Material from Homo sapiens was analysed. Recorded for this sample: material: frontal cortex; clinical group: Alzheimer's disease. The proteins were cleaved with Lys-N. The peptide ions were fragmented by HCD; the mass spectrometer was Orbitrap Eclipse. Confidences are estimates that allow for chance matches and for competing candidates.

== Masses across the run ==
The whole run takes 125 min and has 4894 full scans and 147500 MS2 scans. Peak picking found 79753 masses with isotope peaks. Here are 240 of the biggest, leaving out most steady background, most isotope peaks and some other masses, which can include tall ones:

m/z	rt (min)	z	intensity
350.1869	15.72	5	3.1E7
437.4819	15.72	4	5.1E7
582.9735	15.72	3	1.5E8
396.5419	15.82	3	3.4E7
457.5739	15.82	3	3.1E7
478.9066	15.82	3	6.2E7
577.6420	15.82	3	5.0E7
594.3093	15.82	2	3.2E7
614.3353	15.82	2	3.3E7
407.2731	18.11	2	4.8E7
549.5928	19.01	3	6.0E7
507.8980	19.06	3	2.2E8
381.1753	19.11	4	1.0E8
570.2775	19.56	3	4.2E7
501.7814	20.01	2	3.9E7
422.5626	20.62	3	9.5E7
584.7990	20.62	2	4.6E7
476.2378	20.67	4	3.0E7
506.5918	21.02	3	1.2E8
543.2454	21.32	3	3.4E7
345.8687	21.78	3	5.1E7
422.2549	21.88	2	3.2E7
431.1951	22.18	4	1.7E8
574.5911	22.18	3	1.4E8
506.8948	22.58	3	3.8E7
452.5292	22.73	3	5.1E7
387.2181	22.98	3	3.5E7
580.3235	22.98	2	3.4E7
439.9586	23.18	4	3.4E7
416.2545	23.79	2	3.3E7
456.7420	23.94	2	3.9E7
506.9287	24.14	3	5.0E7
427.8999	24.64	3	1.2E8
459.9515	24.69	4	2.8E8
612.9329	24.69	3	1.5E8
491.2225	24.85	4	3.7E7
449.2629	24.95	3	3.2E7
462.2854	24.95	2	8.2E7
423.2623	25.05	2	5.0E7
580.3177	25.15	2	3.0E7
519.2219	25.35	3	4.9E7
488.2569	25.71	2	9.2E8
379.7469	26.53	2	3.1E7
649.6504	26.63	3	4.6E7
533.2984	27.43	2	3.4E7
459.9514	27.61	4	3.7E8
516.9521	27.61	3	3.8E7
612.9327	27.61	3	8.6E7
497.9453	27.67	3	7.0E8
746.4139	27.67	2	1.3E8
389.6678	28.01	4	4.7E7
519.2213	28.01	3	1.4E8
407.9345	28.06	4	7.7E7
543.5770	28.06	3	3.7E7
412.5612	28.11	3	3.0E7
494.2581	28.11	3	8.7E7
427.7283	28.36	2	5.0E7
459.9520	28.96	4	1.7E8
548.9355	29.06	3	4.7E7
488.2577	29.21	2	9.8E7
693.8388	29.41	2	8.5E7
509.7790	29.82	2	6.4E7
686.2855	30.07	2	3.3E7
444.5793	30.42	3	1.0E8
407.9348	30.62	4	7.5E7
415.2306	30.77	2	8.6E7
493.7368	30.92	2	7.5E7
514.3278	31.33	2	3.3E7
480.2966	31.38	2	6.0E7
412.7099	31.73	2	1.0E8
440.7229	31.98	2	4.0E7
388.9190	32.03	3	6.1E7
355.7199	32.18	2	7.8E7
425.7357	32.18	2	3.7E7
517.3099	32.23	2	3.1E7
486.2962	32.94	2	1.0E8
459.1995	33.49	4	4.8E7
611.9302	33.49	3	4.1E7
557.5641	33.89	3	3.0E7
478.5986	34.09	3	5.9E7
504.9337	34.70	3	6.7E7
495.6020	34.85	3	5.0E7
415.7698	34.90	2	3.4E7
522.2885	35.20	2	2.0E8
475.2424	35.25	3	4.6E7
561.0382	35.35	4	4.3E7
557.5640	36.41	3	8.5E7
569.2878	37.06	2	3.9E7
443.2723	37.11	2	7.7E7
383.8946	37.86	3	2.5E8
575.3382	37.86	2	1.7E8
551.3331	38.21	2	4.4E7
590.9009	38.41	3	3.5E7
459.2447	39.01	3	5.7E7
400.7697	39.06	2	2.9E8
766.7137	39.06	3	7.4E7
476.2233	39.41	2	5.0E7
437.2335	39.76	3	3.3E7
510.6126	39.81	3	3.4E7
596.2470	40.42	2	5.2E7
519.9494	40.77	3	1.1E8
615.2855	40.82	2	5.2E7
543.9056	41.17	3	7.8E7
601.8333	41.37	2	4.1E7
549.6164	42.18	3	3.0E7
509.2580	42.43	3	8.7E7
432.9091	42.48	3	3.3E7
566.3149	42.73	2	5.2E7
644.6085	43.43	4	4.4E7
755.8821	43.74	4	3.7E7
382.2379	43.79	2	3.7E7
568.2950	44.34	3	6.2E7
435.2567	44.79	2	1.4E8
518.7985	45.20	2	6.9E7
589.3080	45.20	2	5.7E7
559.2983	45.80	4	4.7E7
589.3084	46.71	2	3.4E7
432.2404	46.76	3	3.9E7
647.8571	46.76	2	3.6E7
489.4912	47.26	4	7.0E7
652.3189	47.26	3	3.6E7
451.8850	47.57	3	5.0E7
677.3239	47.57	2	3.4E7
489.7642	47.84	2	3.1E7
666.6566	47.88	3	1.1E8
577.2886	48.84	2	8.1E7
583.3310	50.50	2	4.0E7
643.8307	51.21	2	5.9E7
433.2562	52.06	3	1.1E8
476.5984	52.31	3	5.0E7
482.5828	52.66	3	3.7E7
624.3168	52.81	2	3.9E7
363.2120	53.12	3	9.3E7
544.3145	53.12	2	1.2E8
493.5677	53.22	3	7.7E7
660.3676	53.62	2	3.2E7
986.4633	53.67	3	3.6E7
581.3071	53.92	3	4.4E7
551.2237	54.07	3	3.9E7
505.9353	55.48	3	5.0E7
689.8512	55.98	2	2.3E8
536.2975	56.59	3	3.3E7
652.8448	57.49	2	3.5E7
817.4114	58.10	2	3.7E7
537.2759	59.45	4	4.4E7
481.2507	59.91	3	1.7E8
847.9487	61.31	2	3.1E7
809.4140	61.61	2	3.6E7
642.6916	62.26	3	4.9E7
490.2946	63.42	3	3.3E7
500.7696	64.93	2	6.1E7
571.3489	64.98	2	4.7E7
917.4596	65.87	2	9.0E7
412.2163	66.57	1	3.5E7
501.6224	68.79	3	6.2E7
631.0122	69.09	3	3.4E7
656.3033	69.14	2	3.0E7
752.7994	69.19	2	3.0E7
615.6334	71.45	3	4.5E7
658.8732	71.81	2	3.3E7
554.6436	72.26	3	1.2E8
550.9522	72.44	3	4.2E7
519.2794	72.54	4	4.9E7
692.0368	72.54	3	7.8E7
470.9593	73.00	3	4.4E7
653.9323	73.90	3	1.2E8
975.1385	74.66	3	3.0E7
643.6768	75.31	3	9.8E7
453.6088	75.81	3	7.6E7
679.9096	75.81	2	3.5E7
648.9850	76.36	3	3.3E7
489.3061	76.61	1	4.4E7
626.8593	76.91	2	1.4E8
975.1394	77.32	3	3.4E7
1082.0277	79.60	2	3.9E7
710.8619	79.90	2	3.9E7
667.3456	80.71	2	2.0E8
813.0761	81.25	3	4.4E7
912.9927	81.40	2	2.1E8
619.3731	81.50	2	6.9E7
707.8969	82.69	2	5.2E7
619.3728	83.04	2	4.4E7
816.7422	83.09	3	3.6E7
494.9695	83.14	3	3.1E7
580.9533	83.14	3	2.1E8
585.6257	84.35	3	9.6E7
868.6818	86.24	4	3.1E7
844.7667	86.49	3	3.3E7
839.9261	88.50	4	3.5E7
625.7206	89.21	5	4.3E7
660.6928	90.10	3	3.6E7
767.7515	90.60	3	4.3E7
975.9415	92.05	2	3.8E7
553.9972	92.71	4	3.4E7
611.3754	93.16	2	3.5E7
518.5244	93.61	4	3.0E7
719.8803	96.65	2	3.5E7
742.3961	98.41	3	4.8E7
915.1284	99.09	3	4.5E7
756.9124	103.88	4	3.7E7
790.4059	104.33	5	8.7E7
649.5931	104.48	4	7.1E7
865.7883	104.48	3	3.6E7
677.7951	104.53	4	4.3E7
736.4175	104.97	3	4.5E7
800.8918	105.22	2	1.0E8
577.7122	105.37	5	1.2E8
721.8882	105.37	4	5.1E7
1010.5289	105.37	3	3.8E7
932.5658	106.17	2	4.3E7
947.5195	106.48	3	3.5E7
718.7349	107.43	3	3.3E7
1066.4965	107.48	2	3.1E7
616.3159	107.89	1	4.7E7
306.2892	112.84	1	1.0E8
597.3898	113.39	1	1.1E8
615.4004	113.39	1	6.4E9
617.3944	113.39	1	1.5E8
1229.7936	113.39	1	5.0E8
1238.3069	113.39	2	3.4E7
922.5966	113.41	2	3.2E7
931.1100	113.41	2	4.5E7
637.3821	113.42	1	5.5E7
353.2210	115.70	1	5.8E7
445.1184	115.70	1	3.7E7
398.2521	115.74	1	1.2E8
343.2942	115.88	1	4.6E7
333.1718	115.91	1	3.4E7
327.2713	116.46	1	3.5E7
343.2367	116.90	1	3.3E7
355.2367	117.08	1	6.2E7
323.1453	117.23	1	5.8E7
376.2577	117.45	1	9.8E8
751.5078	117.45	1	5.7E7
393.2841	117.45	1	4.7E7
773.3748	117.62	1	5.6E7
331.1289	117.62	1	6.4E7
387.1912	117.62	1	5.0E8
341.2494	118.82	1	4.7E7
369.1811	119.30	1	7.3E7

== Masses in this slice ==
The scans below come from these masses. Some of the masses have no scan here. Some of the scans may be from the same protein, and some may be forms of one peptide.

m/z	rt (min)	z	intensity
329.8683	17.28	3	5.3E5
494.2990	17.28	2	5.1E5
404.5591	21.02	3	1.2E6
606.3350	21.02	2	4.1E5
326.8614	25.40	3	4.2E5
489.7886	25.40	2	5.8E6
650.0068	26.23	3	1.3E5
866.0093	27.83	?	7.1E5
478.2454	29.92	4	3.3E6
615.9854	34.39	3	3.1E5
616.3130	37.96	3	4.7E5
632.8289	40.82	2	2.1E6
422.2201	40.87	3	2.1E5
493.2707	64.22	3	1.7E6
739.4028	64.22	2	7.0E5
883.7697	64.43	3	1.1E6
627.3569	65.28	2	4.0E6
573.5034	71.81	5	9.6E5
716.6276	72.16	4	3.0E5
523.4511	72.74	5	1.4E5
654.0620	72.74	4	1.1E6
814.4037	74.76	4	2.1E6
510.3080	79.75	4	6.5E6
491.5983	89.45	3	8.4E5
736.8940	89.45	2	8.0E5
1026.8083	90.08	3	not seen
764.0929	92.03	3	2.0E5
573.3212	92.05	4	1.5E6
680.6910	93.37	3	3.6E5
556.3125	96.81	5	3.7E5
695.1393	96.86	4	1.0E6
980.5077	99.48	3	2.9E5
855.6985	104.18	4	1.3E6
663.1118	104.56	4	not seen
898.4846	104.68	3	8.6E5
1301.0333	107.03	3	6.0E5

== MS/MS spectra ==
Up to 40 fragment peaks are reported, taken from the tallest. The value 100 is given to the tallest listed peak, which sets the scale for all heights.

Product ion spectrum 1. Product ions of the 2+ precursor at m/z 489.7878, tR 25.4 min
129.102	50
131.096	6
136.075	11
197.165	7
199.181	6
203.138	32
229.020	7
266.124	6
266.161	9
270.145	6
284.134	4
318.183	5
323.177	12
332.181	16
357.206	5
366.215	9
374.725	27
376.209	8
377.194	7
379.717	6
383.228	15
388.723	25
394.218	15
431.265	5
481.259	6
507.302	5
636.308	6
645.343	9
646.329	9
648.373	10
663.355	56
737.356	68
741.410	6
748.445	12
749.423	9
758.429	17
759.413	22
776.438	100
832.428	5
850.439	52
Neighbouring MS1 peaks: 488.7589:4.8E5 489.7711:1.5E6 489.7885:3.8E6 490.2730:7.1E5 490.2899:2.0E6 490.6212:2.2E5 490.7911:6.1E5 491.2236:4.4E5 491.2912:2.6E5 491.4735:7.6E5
Best hit: KHQPTAIIA
How sure: 0.99
Peak assignments:
m/z 203.138: y2
m/z 266.124: HQ internal
m/z 266.161: b2
m/z 270.145: PTA internal
m/z 323.177: b6-18^2+
m/z 332.181: b6^2+
m/z 376.209: b3-18
m/z 377.194: b3-17
m/z 379.717: b7-18^2+
m/z 383.228: PTAI internal
m/z 388.723: b7^2+
m/z 394.218: b3
m/z 645.343: b6-18
m/z 646.329: b6-17
m/z 663.355: b6
m/z 748.445: a7
m/z 758.429: b7-18
m/z 759.413: b7-17
m/z 776.438: b7

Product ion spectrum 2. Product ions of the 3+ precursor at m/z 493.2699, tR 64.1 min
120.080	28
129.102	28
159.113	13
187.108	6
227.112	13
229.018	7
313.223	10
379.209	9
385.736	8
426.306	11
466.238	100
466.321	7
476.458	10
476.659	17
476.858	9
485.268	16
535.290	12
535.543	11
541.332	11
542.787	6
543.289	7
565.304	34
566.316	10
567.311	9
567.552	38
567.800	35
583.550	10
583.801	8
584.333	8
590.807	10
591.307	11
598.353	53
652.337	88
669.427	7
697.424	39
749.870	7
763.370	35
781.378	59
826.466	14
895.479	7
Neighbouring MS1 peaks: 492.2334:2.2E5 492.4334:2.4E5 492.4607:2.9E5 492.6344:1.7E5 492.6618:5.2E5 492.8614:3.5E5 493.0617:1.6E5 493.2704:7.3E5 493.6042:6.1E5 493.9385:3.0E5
Best hit: KAIIDGVESVSRFG
How sure: 0.99
Peak assignments:
m/z 120.080: imm F
m/z 159.113: SV-28 internal
m/z 187.108: SV internal
m/z 313.223: b3
m/z 379.209: y3
m/z 426.306: b4
m/z 466.238: y4
m/z 541.332: b5
m/z 565.304: y5
m/z 598.353: b6
m/z 652.337: y6
m/z 669.427: a7
m/z 697.424: b7
m/z 763.370: y7-18
m/z 781.378: y7
m/z 826.466: b8
m/z 895.479: b9-18

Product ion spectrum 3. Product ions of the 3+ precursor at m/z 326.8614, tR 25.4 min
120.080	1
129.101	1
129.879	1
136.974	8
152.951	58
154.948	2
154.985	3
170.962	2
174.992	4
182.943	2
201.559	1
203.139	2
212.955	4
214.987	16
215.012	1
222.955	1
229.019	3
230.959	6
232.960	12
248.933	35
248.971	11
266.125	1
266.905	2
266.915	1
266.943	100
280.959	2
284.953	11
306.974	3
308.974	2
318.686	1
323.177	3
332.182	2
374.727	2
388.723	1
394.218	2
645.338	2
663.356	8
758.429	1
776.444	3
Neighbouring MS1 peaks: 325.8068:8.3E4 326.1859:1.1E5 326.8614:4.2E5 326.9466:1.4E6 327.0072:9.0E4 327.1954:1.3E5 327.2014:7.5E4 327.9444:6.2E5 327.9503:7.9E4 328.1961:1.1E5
The same neutral mass as scan 1, in a different charge state and at about the same time. Shared peaks include that scan's b3, b6, b6^2+, b7, b7^2+ and y2.
Best hit: KHQPTAIIA
How sure: 0.90
Peak assignments:
m/z 203.139: y2
m/z 323.177: b6-18^2+
m/z 332.182: b6^2+
m/z 388.723: b7^2+
m/z 394.218: b3
m/z 663.356: b6
m/z 758.429: b7-18
m/z 776.444: b7

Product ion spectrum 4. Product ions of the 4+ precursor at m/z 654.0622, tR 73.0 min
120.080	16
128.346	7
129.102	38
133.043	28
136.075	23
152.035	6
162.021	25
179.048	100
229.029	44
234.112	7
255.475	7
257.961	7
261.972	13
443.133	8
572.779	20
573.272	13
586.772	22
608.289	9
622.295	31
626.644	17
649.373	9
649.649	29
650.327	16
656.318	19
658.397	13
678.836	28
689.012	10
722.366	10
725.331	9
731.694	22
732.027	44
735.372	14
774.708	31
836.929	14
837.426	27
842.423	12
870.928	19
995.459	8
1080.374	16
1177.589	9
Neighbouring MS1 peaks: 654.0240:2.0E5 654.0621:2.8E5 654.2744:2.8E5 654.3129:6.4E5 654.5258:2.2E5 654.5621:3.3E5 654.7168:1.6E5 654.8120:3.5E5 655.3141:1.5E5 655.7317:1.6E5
Best hit: KRC[Carbamidomethyl]EAFGWHAIIVDGHSVEELC[Carbamidomethyl]
How sure: 0.90
Peak assignments:
m/z 120.080: imm F
m/z 133.043: imm C(cam)
m/z 179.048: y1
m/z 586.772: b9^2+
m/z 622.295: b10^2+
m/z 626.644: b16^3+
m/z 678.836: b11^2+
m/z 731.694: b19^3+
m/z 732.027: b19^3+ M+1
m/z 735.372: b12^2+
m/z 774.708: b20^3+
m/z 842.423: b14^2+
m/z 870.928: b15^2+

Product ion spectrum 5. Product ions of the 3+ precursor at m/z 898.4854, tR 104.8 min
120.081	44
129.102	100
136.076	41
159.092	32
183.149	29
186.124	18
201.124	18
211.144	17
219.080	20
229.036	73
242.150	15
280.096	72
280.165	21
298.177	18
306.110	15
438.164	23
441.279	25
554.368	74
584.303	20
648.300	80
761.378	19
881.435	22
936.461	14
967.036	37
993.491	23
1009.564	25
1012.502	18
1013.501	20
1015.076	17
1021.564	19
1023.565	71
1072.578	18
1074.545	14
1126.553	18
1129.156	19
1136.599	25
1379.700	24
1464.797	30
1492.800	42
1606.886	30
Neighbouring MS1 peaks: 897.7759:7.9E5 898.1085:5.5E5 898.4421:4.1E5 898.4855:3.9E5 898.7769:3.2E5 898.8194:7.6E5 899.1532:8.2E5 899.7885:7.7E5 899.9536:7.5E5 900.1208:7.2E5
Best hit: KAAAVLPVLDLAQRQN[Deamidated]GWLPISAM[Oxidation]N
How sure: 0.85
Peak assignments:
m/z 159.092: imm W
m/z 242.150: AAV internal
m/z 280.096: y2
m/z 280.165: PIS-18 internal
m/z 298.177: PIS internal
m/z 306.110: SAM[Oxidation] internal
m/z 438.164: y4
m/z 441.279: b5
m/z 554.368: b6
m/z 584.303: y6-64
m/z 648.300: y6
m/z 761.378: y7
m/z 967.036: b18^2+
m/z 1013.501: y18-17^2+
m/z 1015.076: b19-17^2+
m/z 1023.565: b19^2+

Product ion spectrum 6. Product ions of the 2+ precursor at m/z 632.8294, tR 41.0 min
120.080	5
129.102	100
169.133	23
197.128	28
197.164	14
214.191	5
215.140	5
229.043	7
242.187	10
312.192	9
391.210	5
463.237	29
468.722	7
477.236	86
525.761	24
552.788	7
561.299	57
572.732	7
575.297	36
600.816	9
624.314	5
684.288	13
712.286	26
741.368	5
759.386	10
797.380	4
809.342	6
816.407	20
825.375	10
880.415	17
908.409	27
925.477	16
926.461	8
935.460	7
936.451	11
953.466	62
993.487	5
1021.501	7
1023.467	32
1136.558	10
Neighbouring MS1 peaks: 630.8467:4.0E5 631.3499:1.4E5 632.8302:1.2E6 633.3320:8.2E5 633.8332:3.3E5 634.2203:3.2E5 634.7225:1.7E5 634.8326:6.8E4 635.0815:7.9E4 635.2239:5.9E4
Best hit: KISSDLDGHPVP
How sure: 0.99
Peak assignments:
m/z 197.128: y2-18
m/z 214.191: a2
m/z 215.140: y2
m/z 242.187: b2
m/z 312.192: y3
m/z 391.210: GHPV internal
m/z 468.722: y9^2+
m/z 477.236: b9^2+
m/z 525.761: b10^2+
m/z 575.297: b11^2+
m/z 624.314: parent-17^2+
m/z 741.368: b7-18
m/z 759.386: b7
m/z 816.407: b8
m/z 925.477: a9
m/z 935.460: b9-18
m/z 936.451: y9
m/z 953.466: b9
m/z 1023.467: y10
m/z 1136.558: y11

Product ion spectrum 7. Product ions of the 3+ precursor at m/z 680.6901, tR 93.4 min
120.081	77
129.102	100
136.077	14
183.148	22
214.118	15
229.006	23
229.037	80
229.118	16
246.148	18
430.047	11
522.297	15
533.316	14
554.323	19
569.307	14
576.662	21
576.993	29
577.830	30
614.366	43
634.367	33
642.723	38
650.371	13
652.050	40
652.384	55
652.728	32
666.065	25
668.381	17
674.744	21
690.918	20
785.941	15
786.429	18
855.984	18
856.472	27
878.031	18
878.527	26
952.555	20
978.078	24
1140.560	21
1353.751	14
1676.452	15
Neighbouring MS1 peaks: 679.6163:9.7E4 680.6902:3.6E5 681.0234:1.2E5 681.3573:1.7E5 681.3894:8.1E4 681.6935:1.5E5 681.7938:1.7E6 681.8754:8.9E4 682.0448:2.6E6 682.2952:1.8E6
Best hit: KQSPINIDEDLTQVNVNL
How sure: 0.60
Peak assignments:
m/z 120.081: b2-18^2+
m/z 229.118: y2-17
m/z 246.148: y2
m/z 554.323: b5
m/z 650.371: b6-18
m/z 668.381: b6
m/z 1140.560: b10

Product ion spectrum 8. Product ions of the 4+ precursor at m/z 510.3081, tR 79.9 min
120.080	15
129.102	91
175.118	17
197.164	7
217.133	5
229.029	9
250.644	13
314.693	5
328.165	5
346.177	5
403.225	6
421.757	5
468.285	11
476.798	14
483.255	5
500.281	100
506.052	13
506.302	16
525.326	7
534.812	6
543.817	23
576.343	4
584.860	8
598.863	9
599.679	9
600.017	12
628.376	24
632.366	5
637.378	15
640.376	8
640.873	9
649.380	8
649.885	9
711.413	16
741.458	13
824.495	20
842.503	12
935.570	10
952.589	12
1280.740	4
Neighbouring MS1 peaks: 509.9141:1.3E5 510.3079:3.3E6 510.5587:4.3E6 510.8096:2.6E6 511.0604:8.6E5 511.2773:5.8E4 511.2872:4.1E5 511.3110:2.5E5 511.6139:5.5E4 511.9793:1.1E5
Best hit: KINIRVLDPFTIKPLDR
How sure: 0.99
Peak assignments:
m/z 120.080: imm F
m/z 175.118: y1
m/z 250.644: y4^2+
m/z 314.693: y5^2+
m/z 328.165: PFT-18 internal
m/z 346.177: PFT internal
m/z 403.225: y3
m/z 421.757: y7^2+
m/z 468.285: b8-17^2+
m/z 476.798: b8^2+
m/z 483.255: y4-17
m/z 500.281: y4
m/z 506.052: parent-17^4+
m/z 506.302: parent-17^4+ M+1
m/z 525.326: b9^2+
m/z 534.812: y9-18^2+
m/z 543.817: y9^2+
m/z 598.863: b10^2+
m/z 599.679: y15^3+
m/z 600.017: y15^3+ M+1
m/z 628.376: y5
m/z 637.378: y16^3+
m/z 640.376: b11-18^2+
m/z 640.873: b11-17^2+
m/z 649.380: b11^2+
m/z 649.885: b11^2+ M+1
m/z 741.458: y6
m/z 824.495: y7-18
m/z 842.503: y7
m/z 935.570: b8-17
m/z 952.589: b8
m/z 1280.740: b11-17

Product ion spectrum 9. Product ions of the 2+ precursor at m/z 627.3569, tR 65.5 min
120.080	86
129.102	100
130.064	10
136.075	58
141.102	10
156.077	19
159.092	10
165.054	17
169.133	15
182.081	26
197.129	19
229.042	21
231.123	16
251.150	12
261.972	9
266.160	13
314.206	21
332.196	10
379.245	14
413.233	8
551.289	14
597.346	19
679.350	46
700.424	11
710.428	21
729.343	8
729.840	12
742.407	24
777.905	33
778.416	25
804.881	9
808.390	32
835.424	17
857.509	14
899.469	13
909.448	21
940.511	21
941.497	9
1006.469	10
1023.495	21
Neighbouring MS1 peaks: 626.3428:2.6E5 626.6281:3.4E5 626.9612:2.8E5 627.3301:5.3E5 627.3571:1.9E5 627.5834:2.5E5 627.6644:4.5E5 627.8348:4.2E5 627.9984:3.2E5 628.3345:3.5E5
Best hit: no confident match

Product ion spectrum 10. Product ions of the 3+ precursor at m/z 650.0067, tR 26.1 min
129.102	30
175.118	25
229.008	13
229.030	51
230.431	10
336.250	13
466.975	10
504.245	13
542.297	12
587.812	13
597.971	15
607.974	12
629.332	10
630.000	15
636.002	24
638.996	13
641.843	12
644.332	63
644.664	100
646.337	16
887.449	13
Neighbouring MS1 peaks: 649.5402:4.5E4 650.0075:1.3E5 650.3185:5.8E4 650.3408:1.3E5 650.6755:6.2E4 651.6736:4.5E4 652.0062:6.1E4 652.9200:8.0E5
Best hit: not identified

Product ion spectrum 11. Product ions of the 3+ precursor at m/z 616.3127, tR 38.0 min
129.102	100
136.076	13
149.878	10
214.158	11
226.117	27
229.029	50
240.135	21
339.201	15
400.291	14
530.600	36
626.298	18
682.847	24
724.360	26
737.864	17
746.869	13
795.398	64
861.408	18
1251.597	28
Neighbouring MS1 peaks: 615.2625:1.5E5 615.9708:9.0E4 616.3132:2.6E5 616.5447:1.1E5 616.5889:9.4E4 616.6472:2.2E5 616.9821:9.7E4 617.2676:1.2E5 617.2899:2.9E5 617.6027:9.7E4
Best hit: KEPQISTTTHYN[Deamidated]RIGT
How sure: 0.80
Peak assignments:
m/z 136.076: imm Y
m/z 226.117: PQ internal
m/z 240.135: b2-18
m/z 339.201: PQI internal
m/z 530.600: y14^3+
m/z 626.298: y11^2+
m/z 682.847: y12^2+
m/z 724.360: y6
m/z 737.864: y13-18^2+
m/z 746.869: y13^2+
m/z 795.398: y14^2+
m/z 861.408: y7
m/z 1251.597: y11

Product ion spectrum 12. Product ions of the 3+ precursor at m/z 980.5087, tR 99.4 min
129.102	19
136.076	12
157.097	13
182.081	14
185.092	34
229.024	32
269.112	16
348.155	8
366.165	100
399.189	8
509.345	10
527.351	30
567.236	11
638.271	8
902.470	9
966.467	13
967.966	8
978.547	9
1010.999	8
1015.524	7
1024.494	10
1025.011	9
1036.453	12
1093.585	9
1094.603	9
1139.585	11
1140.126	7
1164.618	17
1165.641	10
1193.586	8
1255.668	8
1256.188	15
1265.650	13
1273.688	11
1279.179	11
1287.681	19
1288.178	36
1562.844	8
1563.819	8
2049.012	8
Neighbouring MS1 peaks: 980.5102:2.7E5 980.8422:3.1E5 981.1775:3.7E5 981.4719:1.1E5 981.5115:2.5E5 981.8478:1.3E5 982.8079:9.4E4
Best hit: KILATPPQEDAPSVDIANIRM[Oxidation]PSLPSY
How sure: 0.90
Peak assignments:
m/z 136.076: imm Y
m/z 157.097: PS-28 internal
m/z 182.081: y1
m/z 185.092: PS internal
m/z 269.112: y2
m/z 348.155: y3-18
m/z 366.165: y3
m/z 399.189: PSVD internal
m/z 509.345: b5-18
m/z 527.351: b5
m/z 567.236: PPQED internal
m/z 902.470: y8-64
m/z 966.467: y8
m/z 978.547: b9
m/z 1093.585: b10
m/z 1164.618: b11
m/z 1193.586: y10
m/z 1279.179: b24-17^2+
m/z 1287.681: b24^2+
m/z 1288.178: b24^2+ M+1

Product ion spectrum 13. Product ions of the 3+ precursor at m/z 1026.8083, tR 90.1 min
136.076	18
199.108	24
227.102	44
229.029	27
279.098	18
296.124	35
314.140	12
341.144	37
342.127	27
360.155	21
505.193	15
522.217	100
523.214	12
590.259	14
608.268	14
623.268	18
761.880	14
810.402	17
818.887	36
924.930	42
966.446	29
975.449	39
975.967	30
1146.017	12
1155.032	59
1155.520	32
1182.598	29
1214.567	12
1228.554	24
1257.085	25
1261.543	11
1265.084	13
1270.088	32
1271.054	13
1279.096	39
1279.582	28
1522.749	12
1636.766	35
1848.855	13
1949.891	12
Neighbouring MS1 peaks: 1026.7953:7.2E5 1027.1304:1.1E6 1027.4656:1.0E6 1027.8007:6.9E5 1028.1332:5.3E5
Best hit: GAGGALFVHRDTPENNPDTPFDFTPENY
How sure: 0.90
Peak assignments:
m/z 136.076: imm Y
m/z 199.108: TP internal
m/z 227.102: PE internal
m/z 279.098: y2-17
m/z 296.124: y2
m/z 314.140: b5
m/z 341.144: PEN internal
m/z 360.155: PFD internal
m/z 505.193: y4-17
m/z 522.217: y4
m/z 608.268: PFDFT internal
m/z 623.268: y5
m/z 761.880: b15^2+
m/z 818.887: b16^2+
m/z 924.930: b18^2+
m/z 966.446: b19-18^2+
m/z 975.449: b19^2+
m/z 1146.017: b22-18^2+
m/z 1155.032: b22^2+
m/z 1182.598: b12
m/z 1228.554: b23^2+
m/z 1270.088: b24-18^2+
m/z 1279.096: b24^2+
m/z 1522.749: b15
m/z 1636.766: b16
m/z 1848.855: b18
m/z 1949.891: b19

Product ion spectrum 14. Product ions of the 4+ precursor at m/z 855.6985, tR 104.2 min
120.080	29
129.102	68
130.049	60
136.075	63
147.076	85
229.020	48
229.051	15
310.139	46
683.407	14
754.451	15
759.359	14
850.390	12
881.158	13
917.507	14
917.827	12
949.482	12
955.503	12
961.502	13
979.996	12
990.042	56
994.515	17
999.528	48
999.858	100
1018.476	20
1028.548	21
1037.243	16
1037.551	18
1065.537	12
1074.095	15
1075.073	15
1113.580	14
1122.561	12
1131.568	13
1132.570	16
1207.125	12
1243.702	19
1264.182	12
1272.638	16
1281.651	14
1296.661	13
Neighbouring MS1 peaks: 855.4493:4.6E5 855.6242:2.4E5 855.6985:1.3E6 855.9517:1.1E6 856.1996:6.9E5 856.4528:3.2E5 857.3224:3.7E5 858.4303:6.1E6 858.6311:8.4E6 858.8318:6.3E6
Best hit: KLDNLVAILDINRLGQSDPAPLQHQMDIYQ isolated at M+1
How sure: 0.90
Peak assignments:
m/z 130.049: y1-17
m/z 136.075: imm Y
m/z 147.076: y1
m/z 310.139: y2
m/z 683.407: b6
m/z 754.451: b7
m/z 917.507: b25^3+
m/z 990.042: b18^2+
m/z 999.528: b27^3+
m/z 999.858: b27^3+ M+1
m/z 1074.095: b20^2+

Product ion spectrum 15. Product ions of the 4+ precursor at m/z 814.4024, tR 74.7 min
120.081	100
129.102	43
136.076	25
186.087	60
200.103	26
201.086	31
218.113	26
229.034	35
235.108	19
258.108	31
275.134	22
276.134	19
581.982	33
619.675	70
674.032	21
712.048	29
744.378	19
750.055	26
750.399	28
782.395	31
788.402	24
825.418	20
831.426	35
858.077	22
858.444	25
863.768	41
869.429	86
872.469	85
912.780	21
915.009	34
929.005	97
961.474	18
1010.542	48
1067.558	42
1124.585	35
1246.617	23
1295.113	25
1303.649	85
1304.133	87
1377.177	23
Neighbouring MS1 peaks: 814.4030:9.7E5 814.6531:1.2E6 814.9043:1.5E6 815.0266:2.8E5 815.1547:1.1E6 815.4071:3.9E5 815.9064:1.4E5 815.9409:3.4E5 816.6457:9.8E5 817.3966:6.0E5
Best hit: KGIC[Carbamidomethyl]FIRTSRPENAIIYNNNEDFQVGQA
How sure: 0.90
Peak assignments:
m/z 120.081: imm F
m/z 136.076: imm Y
m/z 186.087: NA internal
m/z 200.103: y2-18
m/z 201.086: y2-17
m/z 218.113: y2
m/z 258.108: y3-17
m/z 275.134: y3
m/z 276.134: FQ internal
m/z 581.982: b15^3+
m/z 619.675: b16^3+
m/z 674.032: b17^3+
m/z 712.048: b18^3+
m/z 750.055: b19^3+
m/z 869.429: b22^3+
m/z 872.469: b15^2+
m/z 929.005: b16^2+
m/z 1010.542: b17^2+
m/z 1067.558: b18^2+
m/z 1124.585: b19^2+
m/z 1295.113: b22-17^2+
m/z 1303.649: b22^2+
m/z 1377.177: b23^2+

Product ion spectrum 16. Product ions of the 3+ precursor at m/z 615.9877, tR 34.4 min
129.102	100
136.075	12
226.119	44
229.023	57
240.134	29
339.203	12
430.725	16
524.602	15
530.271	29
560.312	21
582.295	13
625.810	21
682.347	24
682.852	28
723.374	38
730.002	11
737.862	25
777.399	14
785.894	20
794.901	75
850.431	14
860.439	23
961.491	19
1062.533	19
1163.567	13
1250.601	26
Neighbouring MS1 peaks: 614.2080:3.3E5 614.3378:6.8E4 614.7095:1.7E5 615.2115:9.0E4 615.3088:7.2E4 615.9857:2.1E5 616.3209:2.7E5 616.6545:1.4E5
Best hit: KEPQISTTTHYNRIGT
How sure: 0.99
Peak assignments:
m/z 136.075: imm Y
m/z 226.119: PQ internal
m/z 240.134: b2-18
m/z 339.203: PQI internal
m/z 430.725: y7^2+
m/z 530.271: y14^3+
m/z 560.312: y5
m/z 582.295: y10^2+
m/z 625.810: y11^2+
m/z 682.347: y12^2+
m/z 682.852: y12^2+ M+1
m/z 723.374: y6
m/z 737.862: y13-17^2+
m/z 785.894: y14-18^2+
m/z 794.901: y14^2+
m/z 850.431: y15-18^2+
m/z 860.439: y7
m/z 961.491: y8
m/z 1062.533: y9
m/z 1163.567: y10
m/z 1250.601: y11

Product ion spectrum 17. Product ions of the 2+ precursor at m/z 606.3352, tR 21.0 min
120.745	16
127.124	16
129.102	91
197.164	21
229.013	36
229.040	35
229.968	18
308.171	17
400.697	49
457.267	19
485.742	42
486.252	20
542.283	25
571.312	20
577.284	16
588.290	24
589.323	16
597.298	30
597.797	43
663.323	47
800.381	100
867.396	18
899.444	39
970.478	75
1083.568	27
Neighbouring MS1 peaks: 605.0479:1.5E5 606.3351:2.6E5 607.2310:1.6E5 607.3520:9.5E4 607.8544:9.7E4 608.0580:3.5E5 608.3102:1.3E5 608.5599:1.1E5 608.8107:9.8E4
Best hit: KIAVHC[Carbamidomethyl]TVRGA
How sure: 0.99
Peak assignments:
m/z 308.171: AVH internal
m/z 400.697: y7^2+
m/z 485.742: y9^2+
m/z 542.283: y10^2+
m/z 663.323: y6
m/z 800.381: y7
m/z 899.444: y8
m/z 970.478: y9
m/z 1083.568: y10

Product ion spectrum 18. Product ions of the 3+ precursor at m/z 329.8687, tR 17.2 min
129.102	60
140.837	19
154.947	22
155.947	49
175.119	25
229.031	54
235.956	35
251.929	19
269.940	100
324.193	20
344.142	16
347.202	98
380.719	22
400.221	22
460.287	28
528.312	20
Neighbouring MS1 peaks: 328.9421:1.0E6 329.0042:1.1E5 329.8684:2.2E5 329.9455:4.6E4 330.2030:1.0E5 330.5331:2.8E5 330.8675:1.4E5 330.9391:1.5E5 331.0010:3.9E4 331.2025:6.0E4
Best hit: KVGDKIATR
How sure: 0.99
Peak assignments:
m/z 175.119: y1
m/z 324.193: parent-17^3+
m/z 347.202: y3
m/z 380.719: y7^2+
m/z 400.221: b4
m/z 460.287: y4
m/z 528.312: b5

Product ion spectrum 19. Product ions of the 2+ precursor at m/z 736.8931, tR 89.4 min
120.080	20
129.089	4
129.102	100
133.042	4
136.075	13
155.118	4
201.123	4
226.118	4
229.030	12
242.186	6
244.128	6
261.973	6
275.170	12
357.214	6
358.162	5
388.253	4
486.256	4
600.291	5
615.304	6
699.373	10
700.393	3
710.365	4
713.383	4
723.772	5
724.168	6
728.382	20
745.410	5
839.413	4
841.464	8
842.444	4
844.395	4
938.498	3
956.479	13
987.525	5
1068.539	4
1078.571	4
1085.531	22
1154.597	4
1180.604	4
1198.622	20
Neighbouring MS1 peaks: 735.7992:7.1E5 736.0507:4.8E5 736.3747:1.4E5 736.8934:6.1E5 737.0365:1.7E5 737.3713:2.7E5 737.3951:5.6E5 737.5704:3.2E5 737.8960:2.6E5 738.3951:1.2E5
Best hit: KDIEEIIDELKAG
How sure: 0.99
Peak assignments:
m/z 226.118: b2-18
m/z 242.186: LK internal
m/z 244.128: b2
m/z 275.170: y3
m/z 357.214: b3
m/z 358.162: DIE internal
m/z 388.253: y4
m/z 486.256: b4
m/z 615.304: b5
m/z 699.373: b12^2+
m/z 710.365: b6-18
m/z 728.382: b6
m/z 745.410: y7
m/z 841.464: b7
m/z 938.498: b8-18
m/z 956.479: b8
m/z 987.525: y9
m/z 1085.531: b9
m/z 1180.604: b10-18
m/z 1198.622: b10

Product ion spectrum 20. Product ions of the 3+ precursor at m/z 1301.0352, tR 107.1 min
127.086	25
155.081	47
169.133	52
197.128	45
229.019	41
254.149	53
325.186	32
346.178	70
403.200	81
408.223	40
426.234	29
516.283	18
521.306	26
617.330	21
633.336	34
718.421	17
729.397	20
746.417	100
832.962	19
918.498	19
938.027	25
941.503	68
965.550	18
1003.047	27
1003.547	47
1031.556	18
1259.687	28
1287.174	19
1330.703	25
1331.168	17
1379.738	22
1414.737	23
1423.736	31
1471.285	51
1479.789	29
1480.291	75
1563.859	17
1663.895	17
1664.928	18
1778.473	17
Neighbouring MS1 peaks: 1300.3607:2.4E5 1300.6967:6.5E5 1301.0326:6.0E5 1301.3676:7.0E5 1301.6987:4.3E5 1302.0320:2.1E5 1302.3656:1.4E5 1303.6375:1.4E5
Best hit: none found

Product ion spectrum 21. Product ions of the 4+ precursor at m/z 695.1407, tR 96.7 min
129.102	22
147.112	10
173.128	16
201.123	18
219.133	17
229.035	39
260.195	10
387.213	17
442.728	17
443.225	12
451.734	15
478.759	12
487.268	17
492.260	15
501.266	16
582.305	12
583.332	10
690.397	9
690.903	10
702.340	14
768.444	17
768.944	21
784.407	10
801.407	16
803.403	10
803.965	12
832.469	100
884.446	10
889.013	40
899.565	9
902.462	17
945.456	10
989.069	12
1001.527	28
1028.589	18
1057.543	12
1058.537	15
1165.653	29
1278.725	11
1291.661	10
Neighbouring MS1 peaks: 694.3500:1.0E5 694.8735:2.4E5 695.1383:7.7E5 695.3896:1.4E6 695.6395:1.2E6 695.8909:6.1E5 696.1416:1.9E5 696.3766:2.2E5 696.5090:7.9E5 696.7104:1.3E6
Best hit: KSKDDQVTVIGAGVTLHEALAAAELLK
How sure: 0.99
Peak assignments:
m/z 129.102: y1-18
m/z 147.112: y1
m/z 173.128: VT-28 internal
m/z 201.123: VT internal
m/z 260.195: y2
m/z 442.728: b8-18^2+
m/z 443.225: b8-17^2+
m/z 451.734: b8^2+
m/z 492.260: b9-18^2+
m/z 501.266: b9^2+
m/z 583.332: y11^2+
m/z 690.397: y13^2+
m/z 690.903: y13^2+ M+1
m/z 702.340: b6
m/z 768.444: y15^2+
m/z 768.944: y15^2+ M+1
m/z 801.407: b7
m/z 803.965: y16^2+
m/z 832.469: y17^2+
m/z 884.446: b8-18
m/z 889.013: y18^2+
m/z 899.565: y9
m/z 902.462: b8
m/z 989.069: y20^2+
m/z 1001.527: b9
m/z 1028.589: y10
m/z 1165.653: y11
m/z 1278.725: y12

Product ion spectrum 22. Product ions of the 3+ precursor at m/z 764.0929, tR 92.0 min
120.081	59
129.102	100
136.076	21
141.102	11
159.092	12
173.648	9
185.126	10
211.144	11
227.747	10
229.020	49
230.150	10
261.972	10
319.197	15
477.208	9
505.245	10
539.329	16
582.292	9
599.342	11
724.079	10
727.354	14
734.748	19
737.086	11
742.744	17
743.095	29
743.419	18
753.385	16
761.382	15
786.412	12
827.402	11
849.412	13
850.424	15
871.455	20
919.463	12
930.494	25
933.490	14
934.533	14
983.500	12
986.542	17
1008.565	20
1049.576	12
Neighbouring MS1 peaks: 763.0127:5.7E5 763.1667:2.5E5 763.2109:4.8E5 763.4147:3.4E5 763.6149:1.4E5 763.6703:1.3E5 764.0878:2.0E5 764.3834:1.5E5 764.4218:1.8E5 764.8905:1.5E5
Best hit: KM[Oxidation]FGIDRDAIAQAVRGLITKA
How sure: 0.60
Peak assignments:
m/z 120.081: imm F
m/z 319.197: y3
m/z 582.292: b10^2+
m/z 934.533: y18^2+
m/z 986.542: b18^2+

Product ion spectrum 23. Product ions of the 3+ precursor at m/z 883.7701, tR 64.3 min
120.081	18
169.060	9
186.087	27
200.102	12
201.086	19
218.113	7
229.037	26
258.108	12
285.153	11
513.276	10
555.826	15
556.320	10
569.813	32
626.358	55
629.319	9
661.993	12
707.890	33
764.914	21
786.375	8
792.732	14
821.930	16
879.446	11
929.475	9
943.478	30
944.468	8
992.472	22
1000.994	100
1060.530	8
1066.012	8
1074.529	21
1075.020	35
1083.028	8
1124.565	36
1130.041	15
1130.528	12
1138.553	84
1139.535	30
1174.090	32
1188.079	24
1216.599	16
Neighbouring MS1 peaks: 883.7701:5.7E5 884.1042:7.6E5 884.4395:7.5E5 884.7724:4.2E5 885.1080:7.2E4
Relative to scan 15, this peptide measures about 605.29 Da lighter. The peaks in common include scan 15's y2. Shifted by that mass, divided by the ion's charge: scan 15's b15^2+ to 569.813 (b10^2+ here), b16^2+ to 626.358 (b11^2+ here), b17^2+ to 707.890 (b12^2+ here), b18^2+ to 764.914 (b13^2+ here), b19^2+ to 821.930 (b14^2+ here).
Best hit: IRTSRPENAIIYNNNEDFQVGQA
How sure: 0.99
Peak assignments:
m/z 120.081: imm F
m/z 186.087: NA internal
m/z 200.102: y2-18
m/z 201.086: y2-17
m/z 218.113: y2
m/z 258.108: y3-17
m/z 285.153: QVG internal
m/z 513.276: b9^2+
m/z 569.813: b10^2+
m/z 626.358: b11^2+
m/z 707.890: b12^2+
m/z 764.914: b13^2+
m/z 821.930: b14^2+
m/z 943.478: b16^2+
m/z 992.472: b17-17^2+
m/z 1000.994: b17^2+
m/z 1066.012: b18-17^2+
m/z 1074.529: b18^2+
m/z 1130.041: b19-17^2+
m/z 1138.553: b19^2+
m/z 1188.079: b20^2+
m/z 1216.599: b21^2+

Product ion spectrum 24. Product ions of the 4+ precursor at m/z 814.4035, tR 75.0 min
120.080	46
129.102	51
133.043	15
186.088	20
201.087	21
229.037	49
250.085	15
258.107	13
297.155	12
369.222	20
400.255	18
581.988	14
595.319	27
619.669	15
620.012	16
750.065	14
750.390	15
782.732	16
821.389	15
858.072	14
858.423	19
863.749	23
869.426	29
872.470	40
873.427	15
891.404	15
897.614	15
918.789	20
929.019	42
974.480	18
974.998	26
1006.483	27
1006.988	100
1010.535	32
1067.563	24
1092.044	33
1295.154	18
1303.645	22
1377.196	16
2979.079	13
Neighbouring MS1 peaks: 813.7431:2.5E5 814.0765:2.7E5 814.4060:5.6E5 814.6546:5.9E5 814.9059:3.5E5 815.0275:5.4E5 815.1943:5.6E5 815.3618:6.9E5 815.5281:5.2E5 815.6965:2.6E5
The same precursor as scan 15 and at about the same time. Shared peaks include that scan's b16^2+, b16^3+, b17^2+, b18^2+, b19^3+, b22^2+, b22^3+ and b23^2+.
Best hit: KGIC[Carbamidomethyl]FIRTSRPENAIIYNNNEDFQVGQA
How sure: 0.90
Peak assignments:
m/z 120.080: imm F
m/z 133.043: imm C(cam)
m/z 201.087: y2-17
m/z 258.107: y3-17
m/z 581.988: b15^3+
m/z 619.669: b16^3+
m/z 750.065: b19^3+
m/z 869.426: b22^3+
m/z 872.470: b15^2+
m/z 929.019: b16^2+
m/z 1010.535: b17^2+
m/z 1067.563: b18^2+
m/z 1295.154: b22-17^2+
m/z 1303.645: b22^2+
m/z 1377.196: b23^2+

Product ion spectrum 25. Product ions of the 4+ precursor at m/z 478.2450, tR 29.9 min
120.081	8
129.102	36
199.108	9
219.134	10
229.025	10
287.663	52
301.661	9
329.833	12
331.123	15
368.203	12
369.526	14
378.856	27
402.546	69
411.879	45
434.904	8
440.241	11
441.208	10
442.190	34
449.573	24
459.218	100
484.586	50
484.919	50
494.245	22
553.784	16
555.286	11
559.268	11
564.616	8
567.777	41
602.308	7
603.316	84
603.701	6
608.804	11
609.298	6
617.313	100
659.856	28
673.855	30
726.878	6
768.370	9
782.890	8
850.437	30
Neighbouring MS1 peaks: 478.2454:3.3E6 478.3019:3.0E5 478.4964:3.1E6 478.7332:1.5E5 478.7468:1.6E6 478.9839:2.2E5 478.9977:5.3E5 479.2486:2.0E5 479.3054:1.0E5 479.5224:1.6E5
Best hit: KSQDPRNPHNDRFVLS
How sure: 0.90
Peak assignments:
m/z 120.081: imm F
m/z 199.108: b2-17
m/z 219.134: y2
m/z 329.833: y8^3+
m/z 331.123: SQD internal
m/z 368.203: PRN internal
m/z 441.208: b4-18
m/z 442.190: b4-17
m/z 459.218: b4
m/z 484.586: y12^3+
m/z 484.919: y12^3+ M+1
m/z 494.245: y8^2+
m/z 564.616: b14^3+
m/z 602.308: b15^3+
m/z 850.437: y7

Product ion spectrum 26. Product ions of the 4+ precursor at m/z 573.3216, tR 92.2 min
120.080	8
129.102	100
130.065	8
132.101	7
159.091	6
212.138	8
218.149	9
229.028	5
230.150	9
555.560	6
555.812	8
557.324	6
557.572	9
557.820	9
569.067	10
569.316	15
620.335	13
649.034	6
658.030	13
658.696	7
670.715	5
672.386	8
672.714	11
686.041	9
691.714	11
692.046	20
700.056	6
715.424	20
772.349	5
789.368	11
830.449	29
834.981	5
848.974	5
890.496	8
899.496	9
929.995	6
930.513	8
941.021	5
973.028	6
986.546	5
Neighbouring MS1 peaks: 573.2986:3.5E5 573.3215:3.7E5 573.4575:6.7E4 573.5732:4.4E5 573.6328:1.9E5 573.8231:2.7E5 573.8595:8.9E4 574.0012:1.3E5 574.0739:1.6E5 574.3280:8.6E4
Best hit: KM[Oxidation]FGIDRDAIAQAVRGLITKA
How sure: 0.60
Peak assignments:
m/z 120.080: imm F
m/z 212.138: b2-64
m/z 218.149: y2
m/z 557.324: parent-64^4+
m/z 557.572: parent-64^4+ M+1
m/z 557.820: parent-64^4+ M+2
m/z 569.067: parent-17^4+
m/z 569.316: parent-17^4+ M+1
m/z 620.335: b17^3+
m/z 658.030: b18^3+
m/z 672.386: y19^3+
m/z 672.714: y19^3+ M+1
m/z 691.714: b19^3+
m/z 692.046: b19^3+ M+1
m/z 929.995: b17^2+
m/z 986.546: b18^2+

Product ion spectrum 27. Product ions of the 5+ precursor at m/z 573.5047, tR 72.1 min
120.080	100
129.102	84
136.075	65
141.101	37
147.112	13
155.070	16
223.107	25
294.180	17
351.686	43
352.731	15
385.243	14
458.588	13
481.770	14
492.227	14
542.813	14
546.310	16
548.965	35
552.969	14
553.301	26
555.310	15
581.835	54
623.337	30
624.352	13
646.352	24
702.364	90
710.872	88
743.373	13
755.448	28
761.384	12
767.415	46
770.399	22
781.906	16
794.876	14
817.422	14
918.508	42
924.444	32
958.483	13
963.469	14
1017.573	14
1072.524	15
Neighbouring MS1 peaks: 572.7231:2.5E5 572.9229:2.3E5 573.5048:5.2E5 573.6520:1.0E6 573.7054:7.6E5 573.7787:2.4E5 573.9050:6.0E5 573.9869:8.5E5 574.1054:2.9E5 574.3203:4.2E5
Best hit: KLGHASDRIIALDGDTKNSTFSEIFK
How sure: 0.90
Peak assignments:
m/z 120.080: imm F
m/z 129.102: y1-18
m/z 141.101: b3-18^2+
m/z 147.112: y1
m/z 294.180: y2
m/z 581.835: b11^2+
m/z 623.337: y5
m/z 770.399: y6
m/z 781.906: b15^2+
m/z 794.876: y14^2+
m/z 958.483: y8
m/z 1072.524: y9
Probable second peptide in the scan: KPLM[Oxidation]GVIYVPLTDKE (3+), giving y4 492.227, y6 702.364, b7 755.448, b8 918.508, b9 1017.573

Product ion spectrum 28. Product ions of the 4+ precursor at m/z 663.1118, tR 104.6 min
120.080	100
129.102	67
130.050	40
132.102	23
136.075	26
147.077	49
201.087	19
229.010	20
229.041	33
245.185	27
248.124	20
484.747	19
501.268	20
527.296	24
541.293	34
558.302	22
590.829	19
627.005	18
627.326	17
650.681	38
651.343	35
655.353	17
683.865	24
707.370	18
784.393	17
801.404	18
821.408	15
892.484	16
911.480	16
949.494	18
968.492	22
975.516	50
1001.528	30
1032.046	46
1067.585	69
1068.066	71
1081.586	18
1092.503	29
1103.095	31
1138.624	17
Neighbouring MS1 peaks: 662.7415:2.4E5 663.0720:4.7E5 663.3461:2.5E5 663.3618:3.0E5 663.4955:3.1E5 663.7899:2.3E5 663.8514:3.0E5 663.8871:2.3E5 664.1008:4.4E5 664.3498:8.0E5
Against scan 21, this peptide measures about 128.12 Da lighter. Recurring here: scan 21's b7, b9 and b9^2+.
Best hit: KSKDDQVTVIGAGVTLHEALAAAELL
How sure: 0.90
Peak assignments:
m/z 132.102: y1
m/z 245.185: y2
m/z 501.268: b9^2+
m/z 627.005: b18^3+
m/z 650.681: b19^3+
m/z 784.393: b7-17
m/z 801.404: b7
m/z 975.516: b19^2+
m/z 1001.528: b9
m/z 1032.046: b20^2+
m/z 1067.585: b21^2+
m/z 1103.095: b22^2+
m/z 1138.624: b23^2+

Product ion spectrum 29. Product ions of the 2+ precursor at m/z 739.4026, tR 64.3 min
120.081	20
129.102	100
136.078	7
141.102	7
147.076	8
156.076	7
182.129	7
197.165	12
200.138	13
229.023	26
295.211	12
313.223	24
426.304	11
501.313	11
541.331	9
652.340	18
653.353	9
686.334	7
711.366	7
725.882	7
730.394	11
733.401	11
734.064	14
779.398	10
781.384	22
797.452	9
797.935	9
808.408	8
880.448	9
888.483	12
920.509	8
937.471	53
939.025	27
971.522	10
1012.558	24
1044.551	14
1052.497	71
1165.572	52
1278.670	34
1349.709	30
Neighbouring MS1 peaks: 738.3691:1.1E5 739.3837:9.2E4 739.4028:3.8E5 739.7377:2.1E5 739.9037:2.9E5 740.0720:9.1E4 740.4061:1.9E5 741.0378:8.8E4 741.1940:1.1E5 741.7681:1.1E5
The same neutral mass as scan 2, in a different charge state and at about the same time. Recurring here: scan 2's b3, b4, b5, y6 and y7.
Best hit: KAIIDGVESVSRFG
How sure: 0.99
Peak assignments:
m/z 120.081: imm F
m/z 182.129: b2-18
m/z 200.138: b2
m/z 295.211: b3-18
m/z 313.223: b3
m/z 426.304: b4
m/z 541.331: b5
m/z 652.340: y6
m/z 730.394: parent-18^2+
m/z 781.384: y7
m/z 880.448: y8
m/z 937.471: y9
m/z 1012.558: b10
m/z 1052.497: y10
m/z 1165.572: y11
m/z 1278.670: y12
m/z 1349.709: y13

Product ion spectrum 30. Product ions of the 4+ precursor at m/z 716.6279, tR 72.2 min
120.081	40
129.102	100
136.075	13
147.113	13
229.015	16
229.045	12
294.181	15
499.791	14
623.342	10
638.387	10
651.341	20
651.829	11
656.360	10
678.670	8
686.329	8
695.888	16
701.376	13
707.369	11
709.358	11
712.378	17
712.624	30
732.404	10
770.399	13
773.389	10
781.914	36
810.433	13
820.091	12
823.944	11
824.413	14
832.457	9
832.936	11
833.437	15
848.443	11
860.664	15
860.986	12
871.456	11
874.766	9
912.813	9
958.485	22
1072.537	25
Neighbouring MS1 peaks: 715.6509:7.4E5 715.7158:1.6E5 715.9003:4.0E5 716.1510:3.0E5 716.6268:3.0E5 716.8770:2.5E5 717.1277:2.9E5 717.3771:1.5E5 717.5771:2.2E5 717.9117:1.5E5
The same neutral mass as scan 27, in a different charge state and at about the same time. Shared peaks include that scan's b15^2+, y1, y2, y5, y6, y8 and y9.
Best hit: KLGHASDRIIALDGDTKNSTFSEIFK
How sure: 0.99
Peak assignments:
m/z 120.081: imm F
m/z 129.102: y1-18
m/z 147.113: y1
m/z 294.181: y2
m/z 623.342: y5
m/z 638.387: b12^2+
m/z 651.341: y11^2+
m/z 695.888: b13^2+
m/z 709.358: b7
m/z 712.378: parent-17^4+
m/z 712.624: parent-17^4+ M+1
m/z 770.399: y6
m/z 781.914: b15^2+
m/z 823.944: b16-17^2+
m/z 832.457: b16^2+
m/z 848.443: b8-17
m/z 871.456: y7
m/z 874.766: y24^3+
m/z 958.485: y8
m/z 1072.537: y9

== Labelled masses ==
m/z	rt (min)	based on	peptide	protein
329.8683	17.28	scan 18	KVGDKIATR	TKT
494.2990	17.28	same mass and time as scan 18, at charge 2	KVGDKIATR	TKT
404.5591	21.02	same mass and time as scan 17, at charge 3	KIAVHC[Carbamidomethyl]TVRGA	RPL11
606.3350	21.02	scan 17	KIAVHC[Carbamidomethyl]TVRGA	RPL11
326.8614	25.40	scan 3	KHQPTAIIA	TKT
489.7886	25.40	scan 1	KHQPTAIIA	TKT
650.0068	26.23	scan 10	not assigned	-
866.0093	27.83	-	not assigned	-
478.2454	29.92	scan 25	KSQDPRNPHNDRFVLS	TKT
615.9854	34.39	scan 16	KEPQISTTTHYNRIGT	PTPRZ1
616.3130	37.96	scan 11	KEPQISTTTHYN[Deamidated]RIGT (uncertain)	PTPRZ1, if the peptide is right
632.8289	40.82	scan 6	KISSDLDGHPVP	TKT
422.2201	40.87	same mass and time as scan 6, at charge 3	KISSDLDGHPVP	TKT
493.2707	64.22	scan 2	KAIIDGVESVSRFG	PTPRZ1
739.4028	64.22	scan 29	KAIIDGVESVSRFG	PTPRZ1
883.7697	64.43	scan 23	IRTSRPENAIIYNNNEDFQVGQA	TKT
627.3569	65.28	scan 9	not assigned	-
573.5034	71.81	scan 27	KLGHASDRIIALDGDTKNSTFSEIFK	TKT
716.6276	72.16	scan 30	KLGHASDRIIALDGDTKNSTFSEIFK	TKT
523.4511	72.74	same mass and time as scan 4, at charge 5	KRC[Carbamidomethyl]EAFGWHAIIVDGHSVEELC[Carbamidomethyl]	TKT
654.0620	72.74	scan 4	KRC[Carbamidomethyl]EAFGWHAIIVDGHSVEELC[Carbamidomethyl]	TKT
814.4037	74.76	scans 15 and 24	KGIC[Carbamidomethyl]FIRTSRPENAIIYNNNEDFQVGQA	TKT
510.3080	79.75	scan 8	KINIRVLDPFTIKPLDR	TKT
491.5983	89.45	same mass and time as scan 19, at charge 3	KDIEEIIDELKAG	NDUFV2
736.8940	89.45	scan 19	KDIEEIIDELKAG	NDUFV2
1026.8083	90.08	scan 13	GAGGALFVHRDTPENNPDTPFDFTPENY	NDUFV2
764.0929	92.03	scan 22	KM[Oxidation]FGIDRDAIAQAVRGLITKA (uncertain)	TKT, if the peptide is right
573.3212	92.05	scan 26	KM[Oxidation]FGIDRDAIAQAVRGLITKA (uncertain)	TKT, if the peptide is right
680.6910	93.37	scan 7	KQSPINIDEDLTQVNVNL (uncertain)	PTPRZ1, if the peptide is right
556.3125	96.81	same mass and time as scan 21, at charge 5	KSKDDQVTVIGAGVTLHEALAAAELLK	TKT
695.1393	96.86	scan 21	KSKDDQVTVIGAGVTLHEALAAAELLK	TKT
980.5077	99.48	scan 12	KILATPPQEDAPSVDIANIRM[Oxidation]PSLPSY	TKT
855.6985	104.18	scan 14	KLDNLVAILDINRLGQSDPAPLQHQMDIYQ isolated at M+1	TKT
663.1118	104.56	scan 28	KSKDDQVTVIGAGVTLHEALAAAELL	TKT
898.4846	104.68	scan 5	KAAAVLPVLDLAQRQN[Deamidated]GWLPISAM[Oxidation]N	NDUFV2
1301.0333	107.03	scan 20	not assigned	-

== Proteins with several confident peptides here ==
- Scans 1, 3, 4, 6, 8, 12, 14, 15, 18, 21, 23, 24, 25, 27, 28 and 30: 13 peptides of Transketolase (TKT, P29401). These scans cover residues 59-74, 102-113, 174-225, 232-240, 283-318, 327-352, 465-492, 497-523 and 526-542 of its 623 residues. Scans 22 and 26 may belong here too.
- Scans 2, 16 and 29: 2 peptides of Receptor-type tyrosine-protein phosphatase zeta (PTPRZ1, P23471). These scans cover residues 194-207 and 457-472 of its 2315 residues. Scans 7 and 11 may belong here too.
- Scans 5, 13 and 19: 3 peptides of NADH dehydrogenase [ubiquinone] flavoprotein 2, mitochondrial (NDUFV2, P19404). These scans cover residues 33-60, 75-99 and 199-211 of its 249 residues.